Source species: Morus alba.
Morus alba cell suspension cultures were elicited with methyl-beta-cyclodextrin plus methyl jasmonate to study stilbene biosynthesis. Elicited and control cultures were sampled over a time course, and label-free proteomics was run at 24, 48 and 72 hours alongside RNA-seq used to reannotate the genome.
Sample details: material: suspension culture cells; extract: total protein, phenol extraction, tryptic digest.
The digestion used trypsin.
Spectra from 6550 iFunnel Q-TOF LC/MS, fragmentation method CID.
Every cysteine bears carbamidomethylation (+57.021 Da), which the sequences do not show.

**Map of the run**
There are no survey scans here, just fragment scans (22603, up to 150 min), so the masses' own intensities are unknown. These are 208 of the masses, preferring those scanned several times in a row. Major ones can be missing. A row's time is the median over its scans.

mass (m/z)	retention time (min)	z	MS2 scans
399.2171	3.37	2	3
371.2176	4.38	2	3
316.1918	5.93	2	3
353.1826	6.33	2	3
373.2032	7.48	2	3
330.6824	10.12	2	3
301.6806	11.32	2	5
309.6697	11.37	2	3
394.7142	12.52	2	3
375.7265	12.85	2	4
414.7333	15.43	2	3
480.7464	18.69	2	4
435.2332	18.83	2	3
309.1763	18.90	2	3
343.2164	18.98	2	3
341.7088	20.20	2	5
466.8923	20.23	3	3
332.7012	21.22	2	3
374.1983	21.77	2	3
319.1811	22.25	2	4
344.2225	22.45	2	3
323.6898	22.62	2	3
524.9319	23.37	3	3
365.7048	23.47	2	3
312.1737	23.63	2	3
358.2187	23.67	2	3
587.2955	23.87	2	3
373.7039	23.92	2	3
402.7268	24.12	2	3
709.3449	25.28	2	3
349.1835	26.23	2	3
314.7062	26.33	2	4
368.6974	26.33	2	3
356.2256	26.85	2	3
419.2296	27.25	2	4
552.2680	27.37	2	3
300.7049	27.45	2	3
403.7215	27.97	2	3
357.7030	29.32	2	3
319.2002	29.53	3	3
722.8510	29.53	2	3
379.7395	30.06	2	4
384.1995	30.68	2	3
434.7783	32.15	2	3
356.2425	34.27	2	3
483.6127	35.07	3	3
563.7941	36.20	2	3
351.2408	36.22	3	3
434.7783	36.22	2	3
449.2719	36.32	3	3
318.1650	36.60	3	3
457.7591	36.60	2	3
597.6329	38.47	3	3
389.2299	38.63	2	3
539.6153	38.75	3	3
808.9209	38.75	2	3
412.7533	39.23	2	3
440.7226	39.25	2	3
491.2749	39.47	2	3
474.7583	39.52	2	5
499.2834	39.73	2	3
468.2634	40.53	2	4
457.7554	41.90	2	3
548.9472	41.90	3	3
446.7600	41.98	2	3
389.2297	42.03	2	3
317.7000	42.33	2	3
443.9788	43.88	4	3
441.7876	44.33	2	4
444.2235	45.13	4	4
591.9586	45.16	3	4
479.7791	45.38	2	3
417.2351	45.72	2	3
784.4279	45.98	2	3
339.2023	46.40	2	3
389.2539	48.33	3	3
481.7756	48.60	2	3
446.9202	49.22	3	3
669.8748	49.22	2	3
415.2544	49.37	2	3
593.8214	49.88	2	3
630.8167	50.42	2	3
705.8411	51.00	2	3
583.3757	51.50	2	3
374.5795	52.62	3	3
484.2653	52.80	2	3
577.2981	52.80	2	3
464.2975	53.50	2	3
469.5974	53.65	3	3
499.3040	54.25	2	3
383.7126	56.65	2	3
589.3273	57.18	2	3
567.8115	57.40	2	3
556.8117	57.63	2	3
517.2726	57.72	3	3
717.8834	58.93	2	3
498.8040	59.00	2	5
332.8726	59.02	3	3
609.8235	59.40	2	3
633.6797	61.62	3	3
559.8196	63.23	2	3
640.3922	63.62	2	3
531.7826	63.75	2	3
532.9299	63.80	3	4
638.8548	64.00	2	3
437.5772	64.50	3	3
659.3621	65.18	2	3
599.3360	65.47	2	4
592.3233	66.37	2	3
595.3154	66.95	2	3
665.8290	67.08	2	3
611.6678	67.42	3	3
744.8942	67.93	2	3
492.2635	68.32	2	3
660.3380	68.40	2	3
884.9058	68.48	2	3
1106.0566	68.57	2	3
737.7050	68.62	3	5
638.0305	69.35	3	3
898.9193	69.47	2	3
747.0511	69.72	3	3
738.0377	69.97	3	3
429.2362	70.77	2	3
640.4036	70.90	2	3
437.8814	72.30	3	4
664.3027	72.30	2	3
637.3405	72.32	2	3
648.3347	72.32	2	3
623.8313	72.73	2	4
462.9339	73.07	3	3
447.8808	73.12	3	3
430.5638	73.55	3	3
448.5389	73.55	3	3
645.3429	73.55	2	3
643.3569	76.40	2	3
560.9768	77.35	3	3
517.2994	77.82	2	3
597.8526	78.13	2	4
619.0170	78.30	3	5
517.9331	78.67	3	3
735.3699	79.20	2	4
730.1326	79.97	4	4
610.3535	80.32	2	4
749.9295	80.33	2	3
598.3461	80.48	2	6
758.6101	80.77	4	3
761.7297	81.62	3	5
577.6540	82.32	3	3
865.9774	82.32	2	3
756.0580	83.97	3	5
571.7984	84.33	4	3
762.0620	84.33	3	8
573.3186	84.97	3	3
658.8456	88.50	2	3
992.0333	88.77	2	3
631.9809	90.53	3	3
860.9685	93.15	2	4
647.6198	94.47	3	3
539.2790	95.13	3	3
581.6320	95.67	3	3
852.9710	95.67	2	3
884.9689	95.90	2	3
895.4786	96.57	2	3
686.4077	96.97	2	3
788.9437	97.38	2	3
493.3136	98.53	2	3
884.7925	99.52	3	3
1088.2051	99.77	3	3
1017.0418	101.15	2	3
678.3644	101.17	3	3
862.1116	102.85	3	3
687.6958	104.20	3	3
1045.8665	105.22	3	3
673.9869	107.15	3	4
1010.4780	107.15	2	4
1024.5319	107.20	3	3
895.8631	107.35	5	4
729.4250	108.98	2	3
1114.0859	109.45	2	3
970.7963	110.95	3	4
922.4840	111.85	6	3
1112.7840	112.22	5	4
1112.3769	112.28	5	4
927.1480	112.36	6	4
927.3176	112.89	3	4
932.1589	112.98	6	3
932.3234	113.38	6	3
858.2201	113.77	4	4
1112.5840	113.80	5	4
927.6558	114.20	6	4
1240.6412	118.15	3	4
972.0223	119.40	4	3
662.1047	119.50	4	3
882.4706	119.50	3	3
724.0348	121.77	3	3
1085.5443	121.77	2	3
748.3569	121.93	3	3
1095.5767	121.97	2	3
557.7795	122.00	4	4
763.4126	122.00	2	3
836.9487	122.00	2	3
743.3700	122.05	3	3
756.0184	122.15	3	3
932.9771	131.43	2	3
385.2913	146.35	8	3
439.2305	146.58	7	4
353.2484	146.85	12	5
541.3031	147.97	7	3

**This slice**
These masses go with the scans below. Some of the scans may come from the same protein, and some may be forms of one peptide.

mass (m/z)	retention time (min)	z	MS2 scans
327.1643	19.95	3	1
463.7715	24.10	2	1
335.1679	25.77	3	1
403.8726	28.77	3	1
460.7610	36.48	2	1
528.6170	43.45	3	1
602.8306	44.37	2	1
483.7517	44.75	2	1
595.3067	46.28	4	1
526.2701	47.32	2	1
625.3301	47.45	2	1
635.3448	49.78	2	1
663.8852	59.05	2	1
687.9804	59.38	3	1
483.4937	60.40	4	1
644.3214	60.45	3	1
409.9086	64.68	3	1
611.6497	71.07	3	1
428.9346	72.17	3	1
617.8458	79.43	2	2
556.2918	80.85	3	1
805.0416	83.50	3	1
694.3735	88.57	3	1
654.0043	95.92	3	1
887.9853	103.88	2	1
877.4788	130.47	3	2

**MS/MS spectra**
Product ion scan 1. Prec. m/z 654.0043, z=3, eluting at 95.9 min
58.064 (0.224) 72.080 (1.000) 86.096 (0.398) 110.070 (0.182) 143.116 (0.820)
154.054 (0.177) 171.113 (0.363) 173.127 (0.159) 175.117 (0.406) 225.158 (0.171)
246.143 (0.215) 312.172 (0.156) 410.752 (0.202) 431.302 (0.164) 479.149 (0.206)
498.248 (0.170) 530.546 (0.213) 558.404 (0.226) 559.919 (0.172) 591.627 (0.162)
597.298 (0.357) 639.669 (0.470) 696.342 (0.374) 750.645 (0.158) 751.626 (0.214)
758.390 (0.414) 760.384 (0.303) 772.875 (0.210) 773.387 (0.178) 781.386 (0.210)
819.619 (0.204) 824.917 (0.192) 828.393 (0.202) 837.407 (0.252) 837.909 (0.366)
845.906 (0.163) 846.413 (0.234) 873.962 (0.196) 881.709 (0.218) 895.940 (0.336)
Peptide call: GLVEK[Carbamyl]DFEQIGEFLHR
Probability: 35%
From: Serine hydroxymethyltransferase (L484_026837, W9RUJ2, Morus notabilis), if the peptide is right
Identified fragments: imm V (72.08), a2 (143.12), y6 (758.39), y1 (175.12), imm L/I (86.10), y13-NH3(2+) 13C (837.91), b2 (171.11), y14(3+) (597.30), y13-NH3(2+) (837.41), y13(2+) 13C (846.41), y12(2+) (781.39), y12-NH3(2+) (772.88), b14(2+) (824.92), imm H (110.07), y13(2+) (845.91), y2 (312.17)

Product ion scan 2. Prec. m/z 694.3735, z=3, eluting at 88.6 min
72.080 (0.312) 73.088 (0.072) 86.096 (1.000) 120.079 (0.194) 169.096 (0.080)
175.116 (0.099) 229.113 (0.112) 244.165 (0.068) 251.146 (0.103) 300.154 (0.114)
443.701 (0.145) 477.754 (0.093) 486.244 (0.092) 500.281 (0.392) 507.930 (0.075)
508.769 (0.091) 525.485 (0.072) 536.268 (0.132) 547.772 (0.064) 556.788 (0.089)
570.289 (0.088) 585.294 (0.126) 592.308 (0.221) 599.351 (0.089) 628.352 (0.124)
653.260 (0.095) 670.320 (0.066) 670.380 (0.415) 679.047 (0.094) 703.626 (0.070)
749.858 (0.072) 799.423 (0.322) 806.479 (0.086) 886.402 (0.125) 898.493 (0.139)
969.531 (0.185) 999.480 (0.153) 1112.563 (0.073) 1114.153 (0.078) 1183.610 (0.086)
Peptide call: IHANSFTDIIAVEAVPLDR
Probability: 99%
From: ATP synthase subunit delta', mitochondrial (L484_008025, W9QU14, Morus notabilis)
Identified fragments: imm L/I (86.10), y6 (670.38), y4 (500.28), y7 (799.42), imm V (72.08), b11(2+) (592.31), imm F (120.08), y9 (969.53), b9 (999.48), b8(2+) (443.70), y8 (898.49), b8 (886.40), internal-AVE (300.15), b2 (251.15), y1 (175.12), b10(2+) (556.79), y5 (599.35), b11 (1183.61), b10 (1112.56), b6 (670.32), b10-H2O(2+) (547.77)

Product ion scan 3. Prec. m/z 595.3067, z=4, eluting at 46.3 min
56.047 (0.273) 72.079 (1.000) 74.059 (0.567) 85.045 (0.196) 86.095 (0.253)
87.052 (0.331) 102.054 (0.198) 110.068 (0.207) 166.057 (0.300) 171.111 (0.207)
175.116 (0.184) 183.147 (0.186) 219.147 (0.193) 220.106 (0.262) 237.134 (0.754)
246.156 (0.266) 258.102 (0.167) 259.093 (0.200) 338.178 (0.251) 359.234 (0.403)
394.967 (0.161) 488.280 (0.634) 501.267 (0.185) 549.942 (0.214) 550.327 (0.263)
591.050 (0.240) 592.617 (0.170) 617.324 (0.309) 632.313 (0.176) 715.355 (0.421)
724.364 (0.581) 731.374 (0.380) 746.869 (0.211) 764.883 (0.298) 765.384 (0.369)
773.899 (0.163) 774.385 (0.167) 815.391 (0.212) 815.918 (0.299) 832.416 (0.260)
Peptide call: unidentified

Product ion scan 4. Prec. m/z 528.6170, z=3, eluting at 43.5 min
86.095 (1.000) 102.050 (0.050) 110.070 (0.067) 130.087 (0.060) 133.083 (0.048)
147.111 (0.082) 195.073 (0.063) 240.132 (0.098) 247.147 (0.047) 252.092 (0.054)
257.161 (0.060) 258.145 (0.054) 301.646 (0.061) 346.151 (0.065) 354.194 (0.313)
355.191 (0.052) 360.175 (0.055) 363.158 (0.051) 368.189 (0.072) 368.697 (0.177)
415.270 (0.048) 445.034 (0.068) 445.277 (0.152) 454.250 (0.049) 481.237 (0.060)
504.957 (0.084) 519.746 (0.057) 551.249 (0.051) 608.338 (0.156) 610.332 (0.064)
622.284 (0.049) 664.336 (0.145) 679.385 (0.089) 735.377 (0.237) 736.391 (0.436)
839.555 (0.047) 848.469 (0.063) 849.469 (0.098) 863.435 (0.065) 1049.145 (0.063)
Peptide call: IAVHNEALGAYAVQK
Probability: 90%
From: Single-stranded DNA-binding protein (L484_006897, W9S301, Morus notabilis)
Identified fragments: imm L/I (86.10), y7 (736.39), b7 (735.38), y7(2+) (368.70), y5 (608.34), y4 (445.28), b6 (664.34), y8 (849.47), y6 (679.39), y1 (147.11), b7(2+) (368.19), imm H (110.07), b8 (848.47), y1-NH3 (130.09), y2-H2O (257.16), y2-NH3 (258.15)

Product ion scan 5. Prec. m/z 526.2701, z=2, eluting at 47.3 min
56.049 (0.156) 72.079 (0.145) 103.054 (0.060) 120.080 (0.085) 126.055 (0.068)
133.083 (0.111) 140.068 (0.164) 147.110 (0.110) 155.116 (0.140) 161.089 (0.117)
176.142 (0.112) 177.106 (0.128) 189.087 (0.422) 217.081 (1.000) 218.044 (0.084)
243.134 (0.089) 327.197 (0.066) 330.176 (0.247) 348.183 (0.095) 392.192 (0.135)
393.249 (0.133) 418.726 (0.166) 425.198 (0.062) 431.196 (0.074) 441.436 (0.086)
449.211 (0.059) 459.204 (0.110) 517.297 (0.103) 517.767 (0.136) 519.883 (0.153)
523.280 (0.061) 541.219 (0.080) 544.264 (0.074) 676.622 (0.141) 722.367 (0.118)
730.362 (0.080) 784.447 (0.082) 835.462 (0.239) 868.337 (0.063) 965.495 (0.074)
Peptide call: SELEAEFVK
Probability: 99%
From: Phosphoserine aminotransferase (L484_026578, W9SMR2, Morus notabilis)
Identified fragments: b2 (217.08), a2 (189.09), y7 (835.46), imm V (72.08), y3 (393.25), y6 (722.37), b4 (459.20), y1 (147.11), internal-EL (243.13), imm F (120.08)

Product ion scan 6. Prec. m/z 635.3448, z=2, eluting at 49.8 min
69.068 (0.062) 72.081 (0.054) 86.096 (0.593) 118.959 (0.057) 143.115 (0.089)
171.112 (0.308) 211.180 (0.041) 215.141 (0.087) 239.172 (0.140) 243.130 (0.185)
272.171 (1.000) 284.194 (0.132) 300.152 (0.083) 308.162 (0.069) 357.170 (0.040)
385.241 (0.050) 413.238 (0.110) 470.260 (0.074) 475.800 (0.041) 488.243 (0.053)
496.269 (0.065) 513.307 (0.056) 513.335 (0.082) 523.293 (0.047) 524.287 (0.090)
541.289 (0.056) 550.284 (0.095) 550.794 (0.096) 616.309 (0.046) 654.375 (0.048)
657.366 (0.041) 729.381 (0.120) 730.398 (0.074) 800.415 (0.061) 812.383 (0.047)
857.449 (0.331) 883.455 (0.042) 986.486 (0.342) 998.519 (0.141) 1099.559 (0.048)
Peptide call: unknown

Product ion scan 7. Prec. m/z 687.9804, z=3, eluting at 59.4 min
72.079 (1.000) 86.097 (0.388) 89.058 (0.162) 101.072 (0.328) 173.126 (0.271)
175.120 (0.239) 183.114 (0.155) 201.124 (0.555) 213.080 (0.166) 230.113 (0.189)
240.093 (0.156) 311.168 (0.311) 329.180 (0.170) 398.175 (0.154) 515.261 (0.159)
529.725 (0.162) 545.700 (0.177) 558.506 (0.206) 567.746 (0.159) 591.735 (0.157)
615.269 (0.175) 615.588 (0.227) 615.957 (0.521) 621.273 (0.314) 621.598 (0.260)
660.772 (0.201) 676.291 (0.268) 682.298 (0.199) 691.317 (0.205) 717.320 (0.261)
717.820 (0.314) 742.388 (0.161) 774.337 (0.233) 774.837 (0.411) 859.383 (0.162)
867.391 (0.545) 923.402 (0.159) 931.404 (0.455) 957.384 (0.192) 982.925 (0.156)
Peptide call: VTQWNLDFTEHSEQGDR
Probability: 99%
From: Phospho-2-dehydro-3-deoxyheptonate aldolase (L484_012737, W9RWI1, Morus notabilis)
Identified fragments: imm V (72.08), b2 (201.12), y14(2+) (867.39), y15(2+) (931.40), y13(2+) 13C (774.84), imm L/I (86.10), imm Q (101.07), y12(2+) 13C (717.82), y15(3+) (621.27), b3-H2O (311.17), a2 (173.13), y12(2+) (717.32), y1 (175.12), y13(2+) (774.34), y11(2+) (660.77), p-NH3(3+) (682.30), y8 (957.38), internal-TQ (230.11), b3 (329.18), y9(2+) (529.73), b6 (742.39), b4 (515.26), b2-H2O (183.11)

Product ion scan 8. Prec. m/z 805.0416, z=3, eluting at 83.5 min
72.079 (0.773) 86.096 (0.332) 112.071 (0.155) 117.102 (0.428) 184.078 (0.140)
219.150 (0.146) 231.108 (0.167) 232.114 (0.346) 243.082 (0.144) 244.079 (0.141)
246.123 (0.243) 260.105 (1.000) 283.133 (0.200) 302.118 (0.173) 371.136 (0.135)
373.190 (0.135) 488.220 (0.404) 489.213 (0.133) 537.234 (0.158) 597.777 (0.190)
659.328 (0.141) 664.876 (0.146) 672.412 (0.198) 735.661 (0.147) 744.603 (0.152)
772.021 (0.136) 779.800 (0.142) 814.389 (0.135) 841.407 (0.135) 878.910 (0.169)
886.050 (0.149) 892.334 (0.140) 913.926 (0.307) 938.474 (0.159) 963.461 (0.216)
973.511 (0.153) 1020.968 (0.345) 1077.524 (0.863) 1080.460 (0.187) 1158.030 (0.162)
Peptide call: VCLDVAEAQHAMDGLDWQGAVK
Probability: 90%
From: Protein usf (L484_011926, W9QIC5, Morus notabilis)
Identified fragments: b2 (260.11), y20(2+) (1077.52), imm V (72.08), b4 (488.22), a2 (232.11), y19(2+) (1020.97), imm L/I (86.10), y17(2+) (913.93), y18(2+) (963.46), b11(2+) (597.78), y9 (973.51), y21(3+) (772.02), b3 (373.19)

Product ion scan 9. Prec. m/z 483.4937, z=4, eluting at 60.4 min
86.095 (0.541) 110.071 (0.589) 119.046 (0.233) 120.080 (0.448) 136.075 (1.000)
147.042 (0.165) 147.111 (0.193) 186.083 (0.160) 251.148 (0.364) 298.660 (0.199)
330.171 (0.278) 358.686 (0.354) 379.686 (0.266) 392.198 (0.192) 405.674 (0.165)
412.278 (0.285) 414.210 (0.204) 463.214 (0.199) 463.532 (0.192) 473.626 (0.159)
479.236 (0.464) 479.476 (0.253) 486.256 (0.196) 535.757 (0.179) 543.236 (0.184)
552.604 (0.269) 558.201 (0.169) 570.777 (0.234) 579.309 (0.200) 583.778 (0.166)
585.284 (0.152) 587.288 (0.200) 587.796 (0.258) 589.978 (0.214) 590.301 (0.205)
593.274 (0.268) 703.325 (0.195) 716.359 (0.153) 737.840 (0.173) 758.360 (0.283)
Peptide call: YLHICANETIHGVEFK
Probability: 90%
From: Phosphoserine aminotransferase (L484_026578, W9SMR2, Morus notabilis)
Identified fragments: imm Y (136.08), imm H (110.07), imm L/I (86.10), p-NH3(4+) (479.24), imm F (120.08), internal-LH (251.15), y6(2+) (358.69), b6 (758.36), b6(2+) (379.69), b3 (414.21), y10(2+) (587.29), y5 (579.31), y1 (147.11), b9-NH3(2+) (543.24), y6 (716.36)

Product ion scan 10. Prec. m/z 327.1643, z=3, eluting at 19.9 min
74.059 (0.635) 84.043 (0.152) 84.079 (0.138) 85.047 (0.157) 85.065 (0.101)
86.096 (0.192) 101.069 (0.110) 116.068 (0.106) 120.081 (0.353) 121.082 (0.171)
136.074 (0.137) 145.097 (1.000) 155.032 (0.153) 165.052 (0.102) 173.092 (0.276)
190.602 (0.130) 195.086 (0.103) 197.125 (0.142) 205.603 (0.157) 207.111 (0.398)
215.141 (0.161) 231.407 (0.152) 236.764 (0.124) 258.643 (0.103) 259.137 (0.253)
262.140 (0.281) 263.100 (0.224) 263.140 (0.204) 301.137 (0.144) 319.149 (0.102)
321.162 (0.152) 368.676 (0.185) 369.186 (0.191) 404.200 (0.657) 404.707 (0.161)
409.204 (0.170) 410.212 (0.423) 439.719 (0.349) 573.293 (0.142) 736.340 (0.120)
Peptide call: TAAYGHFGR
Probability: 98%
From: S-adenosylmethionine synthase (L484_025140, W9RAW2, Morus notabilis)
Identified fragments: a2 (145.10), y7(2+) (404.20), a1 (74.06), imm F (120.08), y8(2+) (439.72), b2 (173.09), y6(2+) (368.68), p-H2O(3+) (321.16), b6(2+) (301.14), y5 (573.29), imm Y (136.07), y6 (736.34), internal-GH (195.09)

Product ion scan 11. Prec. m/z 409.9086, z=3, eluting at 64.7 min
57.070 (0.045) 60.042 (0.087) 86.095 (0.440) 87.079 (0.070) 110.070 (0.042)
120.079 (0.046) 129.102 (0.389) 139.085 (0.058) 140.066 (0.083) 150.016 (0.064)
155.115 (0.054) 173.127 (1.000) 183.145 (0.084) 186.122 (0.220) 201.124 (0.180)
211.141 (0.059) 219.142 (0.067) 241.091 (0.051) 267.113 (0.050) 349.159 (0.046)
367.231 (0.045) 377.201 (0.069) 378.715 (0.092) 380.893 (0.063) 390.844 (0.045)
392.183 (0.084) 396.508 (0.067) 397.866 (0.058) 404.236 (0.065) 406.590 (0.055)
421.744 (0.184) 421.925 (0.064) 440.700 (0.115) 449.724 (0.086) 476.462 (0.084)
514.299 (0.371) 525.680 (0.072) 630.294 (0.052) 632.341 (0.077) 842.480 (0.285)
Peptide call: none found

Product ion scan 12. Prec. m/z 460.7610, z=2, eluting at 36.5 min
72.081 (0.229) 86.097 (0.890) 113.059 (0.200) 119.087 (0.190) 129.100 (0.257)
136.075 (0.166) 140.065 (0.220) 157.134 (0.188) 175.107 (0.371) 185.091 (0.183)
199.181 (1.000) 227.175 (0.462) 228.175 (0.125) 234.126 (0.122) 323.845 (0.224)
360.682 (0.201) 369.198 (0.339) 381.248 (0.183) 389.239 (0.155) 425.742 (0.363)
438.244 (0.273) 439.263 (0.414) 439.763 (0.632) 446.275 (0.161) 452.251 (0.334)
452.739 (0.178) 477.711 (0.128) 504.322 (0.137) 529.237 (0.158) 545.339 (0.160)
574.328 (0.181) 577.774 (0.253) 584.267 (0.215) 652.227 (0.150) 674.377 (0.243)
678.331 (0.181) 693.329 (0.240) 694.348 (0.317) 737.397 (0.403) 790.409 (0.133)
Peptide call: no reliable match

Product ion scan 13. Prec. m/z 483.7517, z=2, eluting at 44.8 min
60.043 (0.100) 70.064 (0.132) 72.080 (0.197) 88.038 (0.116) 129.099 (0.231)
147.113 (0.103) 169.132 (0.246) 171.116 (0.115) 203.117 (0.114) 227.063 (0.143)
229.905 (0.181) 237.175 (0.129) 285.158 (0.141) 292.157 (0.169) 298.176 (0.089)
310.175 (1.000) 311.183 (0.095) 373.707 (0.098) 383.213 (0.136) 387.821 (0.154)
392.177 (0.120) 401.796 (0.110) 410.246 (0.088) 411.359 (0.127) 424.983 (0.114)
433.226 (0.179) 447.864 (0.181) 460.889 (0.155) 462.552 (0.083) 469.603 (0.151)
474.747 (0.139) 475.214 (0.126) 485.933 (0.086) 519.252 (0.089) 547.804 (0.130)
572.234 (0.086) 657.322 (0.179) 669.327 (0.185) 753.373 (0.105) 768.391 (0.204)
Peptide call: TPVMLDYK
Probability: 99%
From: Phosphoserine aminotransferase (L484_026578, W9SMR2, Morus notabilis)
Identified fragments: y2 (310.18), y6 (768.39), imm V (72.08), y5 (669.33), y7(2+) (433.23), b6 (657.32), p-H2O(2+) (474.75), imm P (70.06), internal-LDY (392.18), imm D (88.04), a2 (171.12), y1 (147.11), b3 (298.18)

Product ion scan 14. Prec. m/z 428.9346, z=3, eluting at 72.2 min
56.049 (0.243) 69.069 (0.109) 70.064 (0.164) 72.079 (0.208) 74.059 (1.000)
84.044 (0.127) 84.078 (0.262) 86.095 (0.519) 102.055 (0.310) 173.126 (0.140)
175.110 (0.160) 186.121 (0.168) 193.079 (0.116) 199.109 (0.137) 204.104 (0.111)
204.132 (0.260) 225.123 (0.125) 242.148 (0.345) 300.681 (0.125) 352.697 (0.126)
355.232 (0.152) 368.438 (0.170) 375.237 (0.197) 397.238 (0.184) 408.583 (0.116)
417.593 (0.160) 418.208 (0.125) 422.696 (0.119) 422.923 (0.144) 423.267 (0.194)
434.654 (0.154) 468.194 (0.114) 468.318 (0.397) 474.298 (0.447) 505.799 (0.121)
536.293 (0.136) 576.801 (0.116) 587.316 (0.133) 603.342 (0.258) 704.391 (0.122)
Peptide call: IQLLLTEVK[Carbamyl]GK
Probability: 75%
Other candidates: IQLLLTEVKGK[Carbamyl] [10%]
The fragments leave the site open.
From: 60S acidic ribosomal protein P2B (L484_009000, W9QTA2, Morus notabilis)
Identified fragments (best match): y1(2+) (74.06), imm L/I (86.10), y4 (474.30), b4 (468.32), b2 (242.15), imm E (102.06), y2 (204.13), y5 (603.34), imm V (72.08), y3 (375.24), y2-H2O (186.12), b3 (355.23), p-H2O(3+) (422.92), imm E-H2O (84.04), y6(2+) (352.70), b2-NH3 (225.12), y6 (704.39)

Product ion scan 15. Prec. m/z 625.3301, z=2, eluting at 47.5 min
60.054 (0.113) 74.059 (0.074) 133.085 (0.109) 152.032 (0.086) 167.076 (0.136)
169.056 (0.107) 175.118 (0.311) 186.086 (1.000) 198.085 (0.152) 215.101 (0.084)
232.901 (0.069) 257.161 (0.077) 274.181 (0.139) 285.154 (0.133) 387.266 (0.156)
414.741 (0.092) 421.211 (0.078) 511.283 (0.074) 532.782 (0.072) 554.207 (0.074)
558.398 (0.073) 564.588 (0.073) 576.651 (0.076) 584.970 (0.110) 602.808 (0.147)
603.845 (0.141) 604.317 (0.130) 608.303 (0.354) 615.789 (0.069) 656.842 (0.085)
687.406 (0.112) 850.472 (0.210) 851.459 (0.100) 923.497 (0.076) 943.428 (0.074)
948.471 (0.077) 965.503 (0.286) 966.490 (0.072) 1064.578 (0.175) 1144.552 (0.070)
Peptide call: ANVDYEK[Carbamyl]IVR
Probability: 85%
From: S-adenosylmethionine synthase (L484_025140, W9RAW2, Morus notabilis)
Identified fragments: b2 (186.09), y1 (175.12), y7 (965.50), y6 (850.47), y8 (1064.58), y3 (387.27), y2 (274.18), b3 (285.15), y5 (687.41), b2-NH3 (169.06), internal-VD (215.10), y7-NH3 (948.47), a3 (257.16), y8(2+) (532.78)

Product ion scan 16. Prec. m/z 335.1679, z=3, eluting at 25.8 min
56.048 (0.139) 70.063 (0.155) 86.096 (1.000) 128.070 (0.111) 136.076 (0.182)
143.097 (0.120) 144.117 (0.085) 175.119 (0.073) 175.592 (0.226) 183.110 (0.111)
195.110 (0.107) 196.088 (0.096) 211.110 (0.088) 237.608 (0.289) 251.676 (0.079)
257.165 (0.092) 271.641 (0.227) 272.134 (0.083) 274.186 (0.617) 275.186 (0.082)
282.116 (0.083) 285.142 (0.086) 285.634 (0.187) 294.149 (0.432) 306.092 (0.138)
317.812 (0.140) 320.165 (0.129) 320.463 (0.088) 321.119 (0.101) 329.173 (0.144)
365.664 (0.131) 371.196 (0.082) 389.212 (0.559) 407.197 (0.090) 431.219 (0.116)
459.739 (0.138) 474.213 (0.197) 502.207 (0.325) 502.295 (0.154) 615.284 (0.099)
Peptide call: SGHGYLDVR
Probability: 90%
From: Rhodanese domain-containing protein (L484_026666, W9SMZ2, Morus notabilis)
Identified fragments: imm L/I (86.10), y2 (274.19), y3 (389.21), b5 (502.21), imm Y (136.08), y4 (502.30), b7(2+) (365.66), y3(2+) (195.11), b6 (615.28), b3 (282.12), y1 (175.12)

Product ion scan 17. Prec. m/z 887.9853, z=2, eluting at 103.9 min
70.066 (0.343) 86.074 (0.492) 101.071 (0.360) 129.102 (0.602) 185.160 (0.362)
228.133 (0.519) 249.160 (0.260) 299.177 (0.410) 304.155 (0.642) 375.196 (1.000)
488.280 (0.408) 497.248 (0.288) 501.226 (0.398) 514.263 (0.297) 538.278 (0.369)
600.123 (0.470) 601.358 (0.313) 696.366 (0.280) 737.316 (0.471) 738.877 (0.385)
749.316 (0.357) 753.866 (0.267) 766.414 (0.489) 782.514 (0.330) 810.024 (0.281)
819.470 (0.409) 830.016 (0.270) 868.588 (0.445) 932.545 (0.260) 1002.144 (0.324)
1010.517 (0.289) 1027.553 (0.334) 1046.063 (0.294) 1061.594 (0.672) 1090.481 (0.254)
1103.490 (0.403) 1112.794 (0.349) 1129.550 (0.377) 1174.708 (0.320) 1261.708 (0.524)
Peptide call: LNASQSLELAFIIAER
Probability: 99%
From: Phospho-2-dehydro-3-deoxyheptonate aldolase (L484_012737, W9RWI1, Morus notabilis)
Identified fragments: y3 (375.20), y9 (1061.59), y11 (1261.71), b2 (228.13), y7 (819.47), y4 (488.28), imm Q (101.07), y5 (601.36), b5 (514.26), b10-NH3 (1010.52), b7-H2O (696.37), y8 (932.55)

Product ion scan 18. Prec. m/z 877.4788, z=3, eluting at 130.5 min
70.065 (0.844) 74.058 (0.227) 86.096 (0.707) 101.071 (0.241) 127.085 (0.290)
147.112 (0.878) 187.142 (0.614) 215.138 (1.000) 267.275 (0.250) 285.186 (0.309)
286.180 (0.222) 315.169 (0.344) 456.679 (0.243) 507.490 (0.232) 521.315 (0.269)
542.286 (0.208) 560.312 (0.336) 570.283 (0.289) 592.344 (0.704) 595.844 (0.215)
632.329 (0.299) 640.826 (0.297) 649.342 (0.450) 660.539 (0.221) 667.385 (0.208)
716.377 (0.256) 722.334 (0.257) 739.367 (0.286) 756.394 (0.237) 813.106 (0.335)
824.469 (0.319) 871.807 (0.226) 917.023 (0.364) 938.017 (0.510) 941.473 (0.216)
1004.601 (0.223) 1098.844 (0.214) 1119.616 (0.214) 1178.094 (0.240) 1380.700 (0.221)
Peptide call: unassigned

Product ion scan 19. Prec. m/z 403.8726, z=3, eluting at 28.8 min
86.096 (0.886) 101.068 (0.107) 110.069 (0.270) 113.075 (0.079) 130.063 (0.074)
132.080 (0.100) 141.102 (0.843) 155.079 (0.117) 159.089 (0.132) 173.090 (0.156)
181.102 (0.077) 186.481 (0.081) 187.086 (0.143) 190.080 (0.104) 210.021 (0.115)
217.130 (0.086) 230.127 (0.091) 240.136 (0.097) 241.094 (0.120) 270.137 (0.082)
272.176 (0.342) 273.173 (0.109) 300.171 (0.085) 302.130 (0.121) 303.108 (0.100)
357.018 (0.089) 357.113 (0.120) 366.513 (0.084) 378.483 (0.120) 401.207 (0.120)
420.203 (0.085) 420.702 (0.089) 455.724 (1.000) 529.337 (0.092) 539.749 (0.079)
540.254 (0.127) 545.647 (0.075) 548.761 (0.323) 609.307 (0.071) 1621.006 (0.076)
Peptide call: LWATEAHPER
Probability: 99%
From: Putative NAD(P)H-dependent oxidoreductase 1 (L484_012247, W9RMY9, Morus notabilis)
Identified fragments: y8(2+) (455.72), imm L/I (86.10), a2 (272.18), y9(2+) (548.76), imm H (110.07), imm W (159.09), y9-NH3(2+) (540.25), y3 (401.21), y7(2+) 13C (420.70), b2 (300.17), y7(2+) (420.20), y9-H2O(2+) (539.75), y5 (609.31)

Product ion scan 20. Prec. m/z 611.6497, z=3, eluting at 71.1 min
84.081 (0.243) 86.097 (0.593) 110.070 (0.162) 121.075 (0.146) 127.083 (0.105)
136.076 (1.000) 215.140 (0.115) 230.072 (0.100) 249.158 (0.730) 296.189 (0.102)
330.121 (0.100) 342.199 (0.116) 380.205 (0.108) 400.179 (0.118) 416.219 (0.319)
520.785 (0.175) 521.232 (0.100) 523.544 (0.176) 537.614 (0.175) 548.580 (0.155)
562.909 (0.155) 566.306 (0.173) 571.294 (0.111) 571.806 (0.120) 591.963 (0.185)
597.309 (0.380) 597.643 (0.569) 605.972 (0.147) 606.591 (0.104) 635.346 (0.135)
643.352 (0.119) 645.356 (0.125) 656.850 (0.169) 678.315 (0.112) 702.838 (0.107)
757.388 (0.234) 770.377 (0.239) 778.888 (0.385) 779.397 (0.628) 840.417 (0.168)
Peptide call: YLDEK[Carbamyl]TIFHLNPSGR
Probability: 35%
From: S-adenosylmethionine synthase (L484_025140, W9RAW2, Morus notabilis), if the peptide is right
Identified fragments: imm Y (136.08), a2 (249.16), y13(2+) 13C (779.40), imm L/I (86.10), y13(2+) (778.89), y4 (416.22), y13-NH3(2+) (770.38), y9(2+) (520.79), y11(2+) (656.85), imm H (110.07), p-NH3(3+) (605.97), y6 (643.35), b4 (521.23)

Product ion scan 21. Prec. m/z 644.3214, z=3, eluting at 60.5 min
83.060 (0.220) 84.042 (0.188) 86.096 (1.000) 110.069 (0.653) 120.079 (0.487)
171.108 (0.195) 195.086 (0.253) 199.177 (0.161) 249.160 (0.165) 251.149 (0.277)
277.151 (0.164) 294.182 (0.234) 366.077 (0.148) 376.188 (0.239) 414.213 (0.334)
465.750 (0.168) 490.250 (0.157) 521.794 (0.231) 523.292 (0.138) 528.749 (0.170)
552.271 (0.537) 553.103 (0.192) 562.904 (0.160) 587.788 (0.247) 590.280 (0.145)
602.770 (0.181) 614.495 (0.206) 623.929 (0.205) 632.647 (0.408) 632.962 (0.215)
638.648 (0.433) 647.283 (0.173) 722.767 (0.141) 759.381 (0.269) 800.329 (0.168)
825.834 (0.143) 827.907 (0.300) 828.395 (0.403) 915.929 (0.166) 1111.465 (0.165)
Peptide call: YLHICANETIHGVEFK
Probability: 90%
From: Phosphoserine aminotransferase (L484_026578, W9SMR2, Morus notabilis)
Identified fragments: imm L/I (86.10), imm H (110.07), y14(3+) (552.27), imm F (120.08), p-NH3(3+) (638.65), b3 (414.21), y14(2+) (827.91), internal-LH (251.15), y13(2+) (759.38), internal-HG (195.09), internal-VEF (376.19), y2 (294.18), y8(2+) (465.75), a2 (249.16), b2 (277.15)

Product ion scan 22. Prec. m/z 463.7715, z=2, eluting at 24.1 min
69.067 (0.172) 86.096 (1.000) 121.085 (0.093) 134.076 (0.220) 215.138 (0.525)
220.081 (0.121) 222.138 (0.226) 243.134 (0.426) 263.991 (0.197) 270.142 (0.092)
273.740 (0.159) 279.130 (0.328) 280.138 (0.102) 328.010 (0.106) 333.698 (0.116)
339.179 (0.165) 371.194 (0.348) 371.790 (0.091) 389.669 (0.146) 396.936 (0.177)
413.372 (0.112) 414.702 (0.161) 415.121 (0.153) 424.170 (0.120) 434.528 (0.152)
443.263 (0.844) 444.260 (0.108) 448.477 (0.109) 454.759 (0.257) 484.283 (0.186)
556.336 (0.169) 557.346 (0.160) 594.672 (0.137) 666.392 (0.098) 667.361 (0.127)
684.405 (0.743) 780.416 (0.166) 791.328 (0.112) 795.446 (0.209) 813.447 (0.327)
Peptide call: IEQIPQAK
Probability: 98%
From: Putative NAD(P)H-dependent oxidoreductase 1 (L484_012247, W9RMY9, Morus notabilis)
Identified fragments: imm L/I (86.10), y4 (443.26), y6 (684.41), a2 (215.14), b2 (243.13), b3 (371.19), y7 (813.45), p-H2O(2+) (454.76), y4(2+) (222.14), y7-H2O (795.45), b4 (484.28), y5 (556.34), b7 (780.42)

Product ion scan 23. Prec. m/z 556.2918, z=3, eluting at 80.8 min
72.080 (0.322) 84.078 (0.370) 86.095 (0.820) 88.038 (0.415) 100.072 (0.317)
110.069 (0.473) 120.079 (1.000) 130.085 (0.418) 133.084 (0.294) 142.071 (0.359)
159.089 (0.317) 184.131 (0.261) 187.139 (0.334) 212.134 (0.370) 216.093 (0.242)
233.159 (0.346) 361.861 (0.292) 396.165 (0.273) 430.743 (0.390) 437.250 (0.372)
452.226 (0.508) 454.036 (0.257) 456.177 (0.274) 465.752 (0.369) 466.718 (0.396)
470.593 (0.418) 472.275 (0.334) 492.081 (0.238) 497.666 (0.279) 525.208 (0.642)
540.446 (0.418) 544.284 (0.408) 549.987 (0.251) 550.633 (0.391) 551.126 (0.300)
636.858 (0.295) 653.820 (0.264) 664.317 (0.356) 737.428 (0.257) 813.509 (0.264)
Peptide call: [Gln->pyro-Glu]-QFHEIVGHFVEITK
Probability: 90%
From: Transcription factor Pur-alpha 1 (L484_016433, W9R7X0, Morus notabilis)
Identified fragments: imm F (120.08), imm L/I (86.10), b4 (525.21), imm H (110.07), y1-NH3 (130.09), y7(2+) (437.25), y8(2+) (465.75), y4-H2O (472.28), imm V (72.08), b3 (396.17), b11(2+) (653.82)

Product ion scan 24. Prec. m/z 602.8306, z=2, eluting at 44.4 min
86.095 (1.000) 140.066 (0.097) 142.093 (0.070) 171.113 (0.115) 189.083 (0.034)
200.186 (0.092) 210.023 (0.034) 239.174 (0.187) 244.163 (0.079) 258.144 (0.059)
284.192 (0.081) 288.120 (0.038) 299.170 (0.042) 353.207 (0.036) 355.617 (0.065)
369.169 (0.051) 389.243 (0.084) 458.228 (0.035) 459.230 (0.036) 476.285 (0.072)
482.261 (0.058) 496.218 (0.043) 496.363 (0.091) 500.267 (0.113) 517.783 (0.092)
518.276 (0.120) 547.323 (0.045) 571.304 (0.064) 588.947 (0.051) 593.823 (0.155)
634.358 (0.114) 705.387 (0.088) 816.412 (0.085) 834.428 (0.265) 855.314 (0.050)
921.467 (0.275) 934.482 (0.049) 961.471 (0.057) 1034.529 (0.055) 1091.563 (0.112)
Peptide call: IGLSEASASTIR
Probability: 99%
From: NADP-dependent oxidoreductase domain-containing protein (L484_021750, W9RWG0, Morus notabilis)
Identified fragments: imm L/I (86.10), y9 (921.47), y8 (834.43), p-H2O(2+) (593.82), b2 (171.11), y6 (634.36), b5 (500.27), y11 (1091.56), y10(2+) (517.78), y7 (705.39), b9 (816.41), y3 (389.24), b3 (284.19), y4 (476.29), b6 (571.30), internal-GLS (258.14), b5-H2O (482.26), y10 (1034.53), y5 (547.32), internal-SEA (288.12)

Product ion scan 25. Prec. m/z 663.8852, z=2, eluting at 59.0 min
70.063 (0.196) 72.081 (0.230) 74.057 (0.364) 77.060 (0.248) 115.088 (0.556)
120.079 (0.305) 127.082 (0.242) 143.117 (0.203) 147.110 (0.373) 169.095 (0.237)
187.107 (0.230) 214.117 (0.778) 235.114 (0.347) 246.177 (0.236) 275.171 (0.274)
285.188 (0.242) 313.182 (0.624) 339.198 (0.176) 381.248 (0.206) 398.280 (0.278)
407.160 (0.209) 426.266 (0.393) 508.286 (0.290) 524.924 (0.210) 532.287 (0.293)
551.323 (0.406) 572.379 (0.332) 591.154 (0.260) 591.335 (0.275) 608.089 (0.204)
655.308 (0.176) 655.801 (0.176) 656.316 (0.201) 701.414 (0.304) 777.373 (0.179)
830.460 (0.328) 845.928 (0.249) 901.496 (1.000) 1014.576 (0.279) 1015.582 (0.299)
Peptide call: AAAVLAEEGGLVVK
Probability: 99%
From: La-like protein (L484_007270, W9RMR2, Morus notabilis)
Identified fragments: y9 (901.50), b3 (214.12), b4 (313.18), a2 (115.09), b5 (426.27), y1 (147.11), y6 (572.38), y8 (830.46), y7 (701.41), y10 13C (1015.58), y10 (1014.58), a4 (285.19), y2 (246.18), imm V (72.08)

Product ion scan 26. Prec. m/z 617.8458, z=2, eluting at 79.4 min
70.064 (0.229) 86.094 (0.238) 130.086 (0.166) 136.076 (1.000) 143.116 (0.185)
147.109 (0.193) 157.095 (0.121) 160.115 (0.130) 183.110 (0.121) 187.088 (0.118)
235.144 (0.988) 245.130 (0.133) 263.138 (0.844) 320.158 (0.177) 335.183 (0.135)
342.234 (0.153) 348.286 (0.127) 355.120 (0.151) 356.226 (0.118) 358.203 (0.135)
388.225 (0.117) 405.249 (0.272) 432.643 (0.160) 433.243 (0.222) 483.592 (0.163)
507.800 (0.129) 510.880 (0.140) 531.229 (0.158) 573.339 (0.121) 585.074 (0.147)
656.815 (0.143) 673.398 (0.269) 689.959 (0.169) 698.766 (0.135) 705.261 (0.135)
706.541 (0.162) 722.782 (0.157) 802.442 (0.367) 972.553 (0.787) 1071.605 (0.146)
Peptide call: YVGIELWQVK
Probability: 99%
From: Calreticulin (L484_004111, W9RAX3, Morus notabilis)
Identified fragments: imm Y (136.08), a2 (235.14), b2 (263.14), y8 (972.55), y6 (802.44), a4 (405.25), y5 (673.40), imm L/I (86.09), b4 (433.24), b3 (320.16), y1-NH3 (130.09), y9 (1071.61), b2-H2O (245.13), internal-VG (157.10), y3-H2O (356.23)

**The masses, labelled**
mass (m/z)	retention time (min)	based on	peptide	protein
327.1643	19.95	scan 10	TAAYGHFGR	S-adenosylmethionine synthase (W9RAW2)
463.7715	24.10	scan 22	IEQIPQAK	Putative NAD(P)H-dependent oxidoreductase 1 (W9RMY9)
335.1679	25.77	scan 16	SGHGYLDVR	Rhodanese domain-containing protein (W9SMZ2)
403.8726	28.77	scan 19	LWATEAHPER	Putative NAD(P)H-dependent oxidoreductase 1 (W9RMY9)
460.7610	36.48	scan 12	not assigned	-
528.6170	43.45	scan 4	IAVHNEALGAYAVQK	Single-stranded DNA-binding protein (W9S301)
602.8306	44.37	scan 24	IGLSEASASTIR	NADP-dependent oxidoreductase domain-containing protein (W9RWG0)
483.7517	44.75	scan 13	TPVMLDYK	Phosphoserine aminotransferase (W9SMR2)
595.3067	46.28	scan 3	not assigned	-
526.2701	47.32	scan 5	SELEAEFVK	Phosphoserine aminotransferase (W9SMR2)
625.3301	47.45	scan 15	ANVDYEK[Carbamyl]IVR	S-adenosylmethionine synthase (W9RAW2)
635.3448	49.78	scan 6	not assigned	-
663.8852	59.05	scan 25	AAAVLAEEGGLVVK	La-like protein (W9RMR2)
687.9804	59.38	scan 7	VTQWNLDFTEHSEQGDR	Phospho-2-dehydro-3-deoxyheptonate aldolase (W9RWI1)
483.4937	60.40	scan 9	YLHICANETIHGVEFK	Phosphoserine aminotransferase (W9SMR2)
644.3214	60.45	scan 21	YLHICANETIHGVEFK	Phosphoserine aminotransferase (W9SMR2)
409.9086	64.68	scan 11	not assigned	-
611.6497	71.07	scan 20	YLDEK[Carbamyl]TIFHLNPSGR (only a guess)	S-adenosylmethionine synthase (W9RAW2), if the peptide is right
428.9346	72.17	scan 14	IQLLLTEVK[Carbamyl]GK (site uncertain)	60S acidic ribosomal protein P2B (W9QTA2)
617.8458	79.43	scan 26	YVGIELWQVK	Calreticulin (W9RAX3)
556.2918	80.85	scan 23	[Gln->pyro-Glu]-QFHEIVGHFVEITK	Transcription factor Pur-alpha 1 (W9R7X0)
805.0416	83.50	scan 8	VCLDVAEAQHAMDGLDWQGAVK	Protein usf (W9QIC5)
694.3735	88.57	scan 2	IHANSFTDIIAVEAVPLDR	ATP synthase subunit delta', mitochondrial (W9QU14)
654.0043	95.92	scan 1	GLVEK[Carbamyl]DFEQIGEFLHR (only a guess)	Serine hydroxymethyltransferase (W9RUJ2), if the peptide is right
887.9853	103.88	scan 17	LNASQSLELAFIIAER	Phospho-2-dehydro-3-deoxyheptonate aldolase (W9RWI1)
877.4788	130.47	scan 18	not assigned	-

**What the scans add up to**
- Scans 5, 9, 13 and 21: 3 peptides of Phosphoserine aminotransferase (L484_026578, W9SMR2, Morus notabilis). These scans cover residues 205-220, 281-288 and 367-375 of its 422 residues.
- Scans 7 and 17: 2 peptides of Phospho-2-dehydro-3-deoxyheptonate aldolase (L484_012737, W9RWI1, Morus notabilis). These scans cover residues 271-287 and 517-532 of its 550 residues.
- Scans 10 and 15: 2 peptides of S-adenosylmethionine synthase (L484_025140, W9RAW2, Morus notabilis). These scans cover residues 61-70 and 365-373 of its 393 residues. Scan 20 may belong here too.
- Scans 19 and 22: 2 peptides of Putative NAD(P)H-dependent oxidoreductase 1 (L484_012247, W9RMY9, Morus notabilis). These scans cover residues 87-96 and 291-298 of its 323 residues.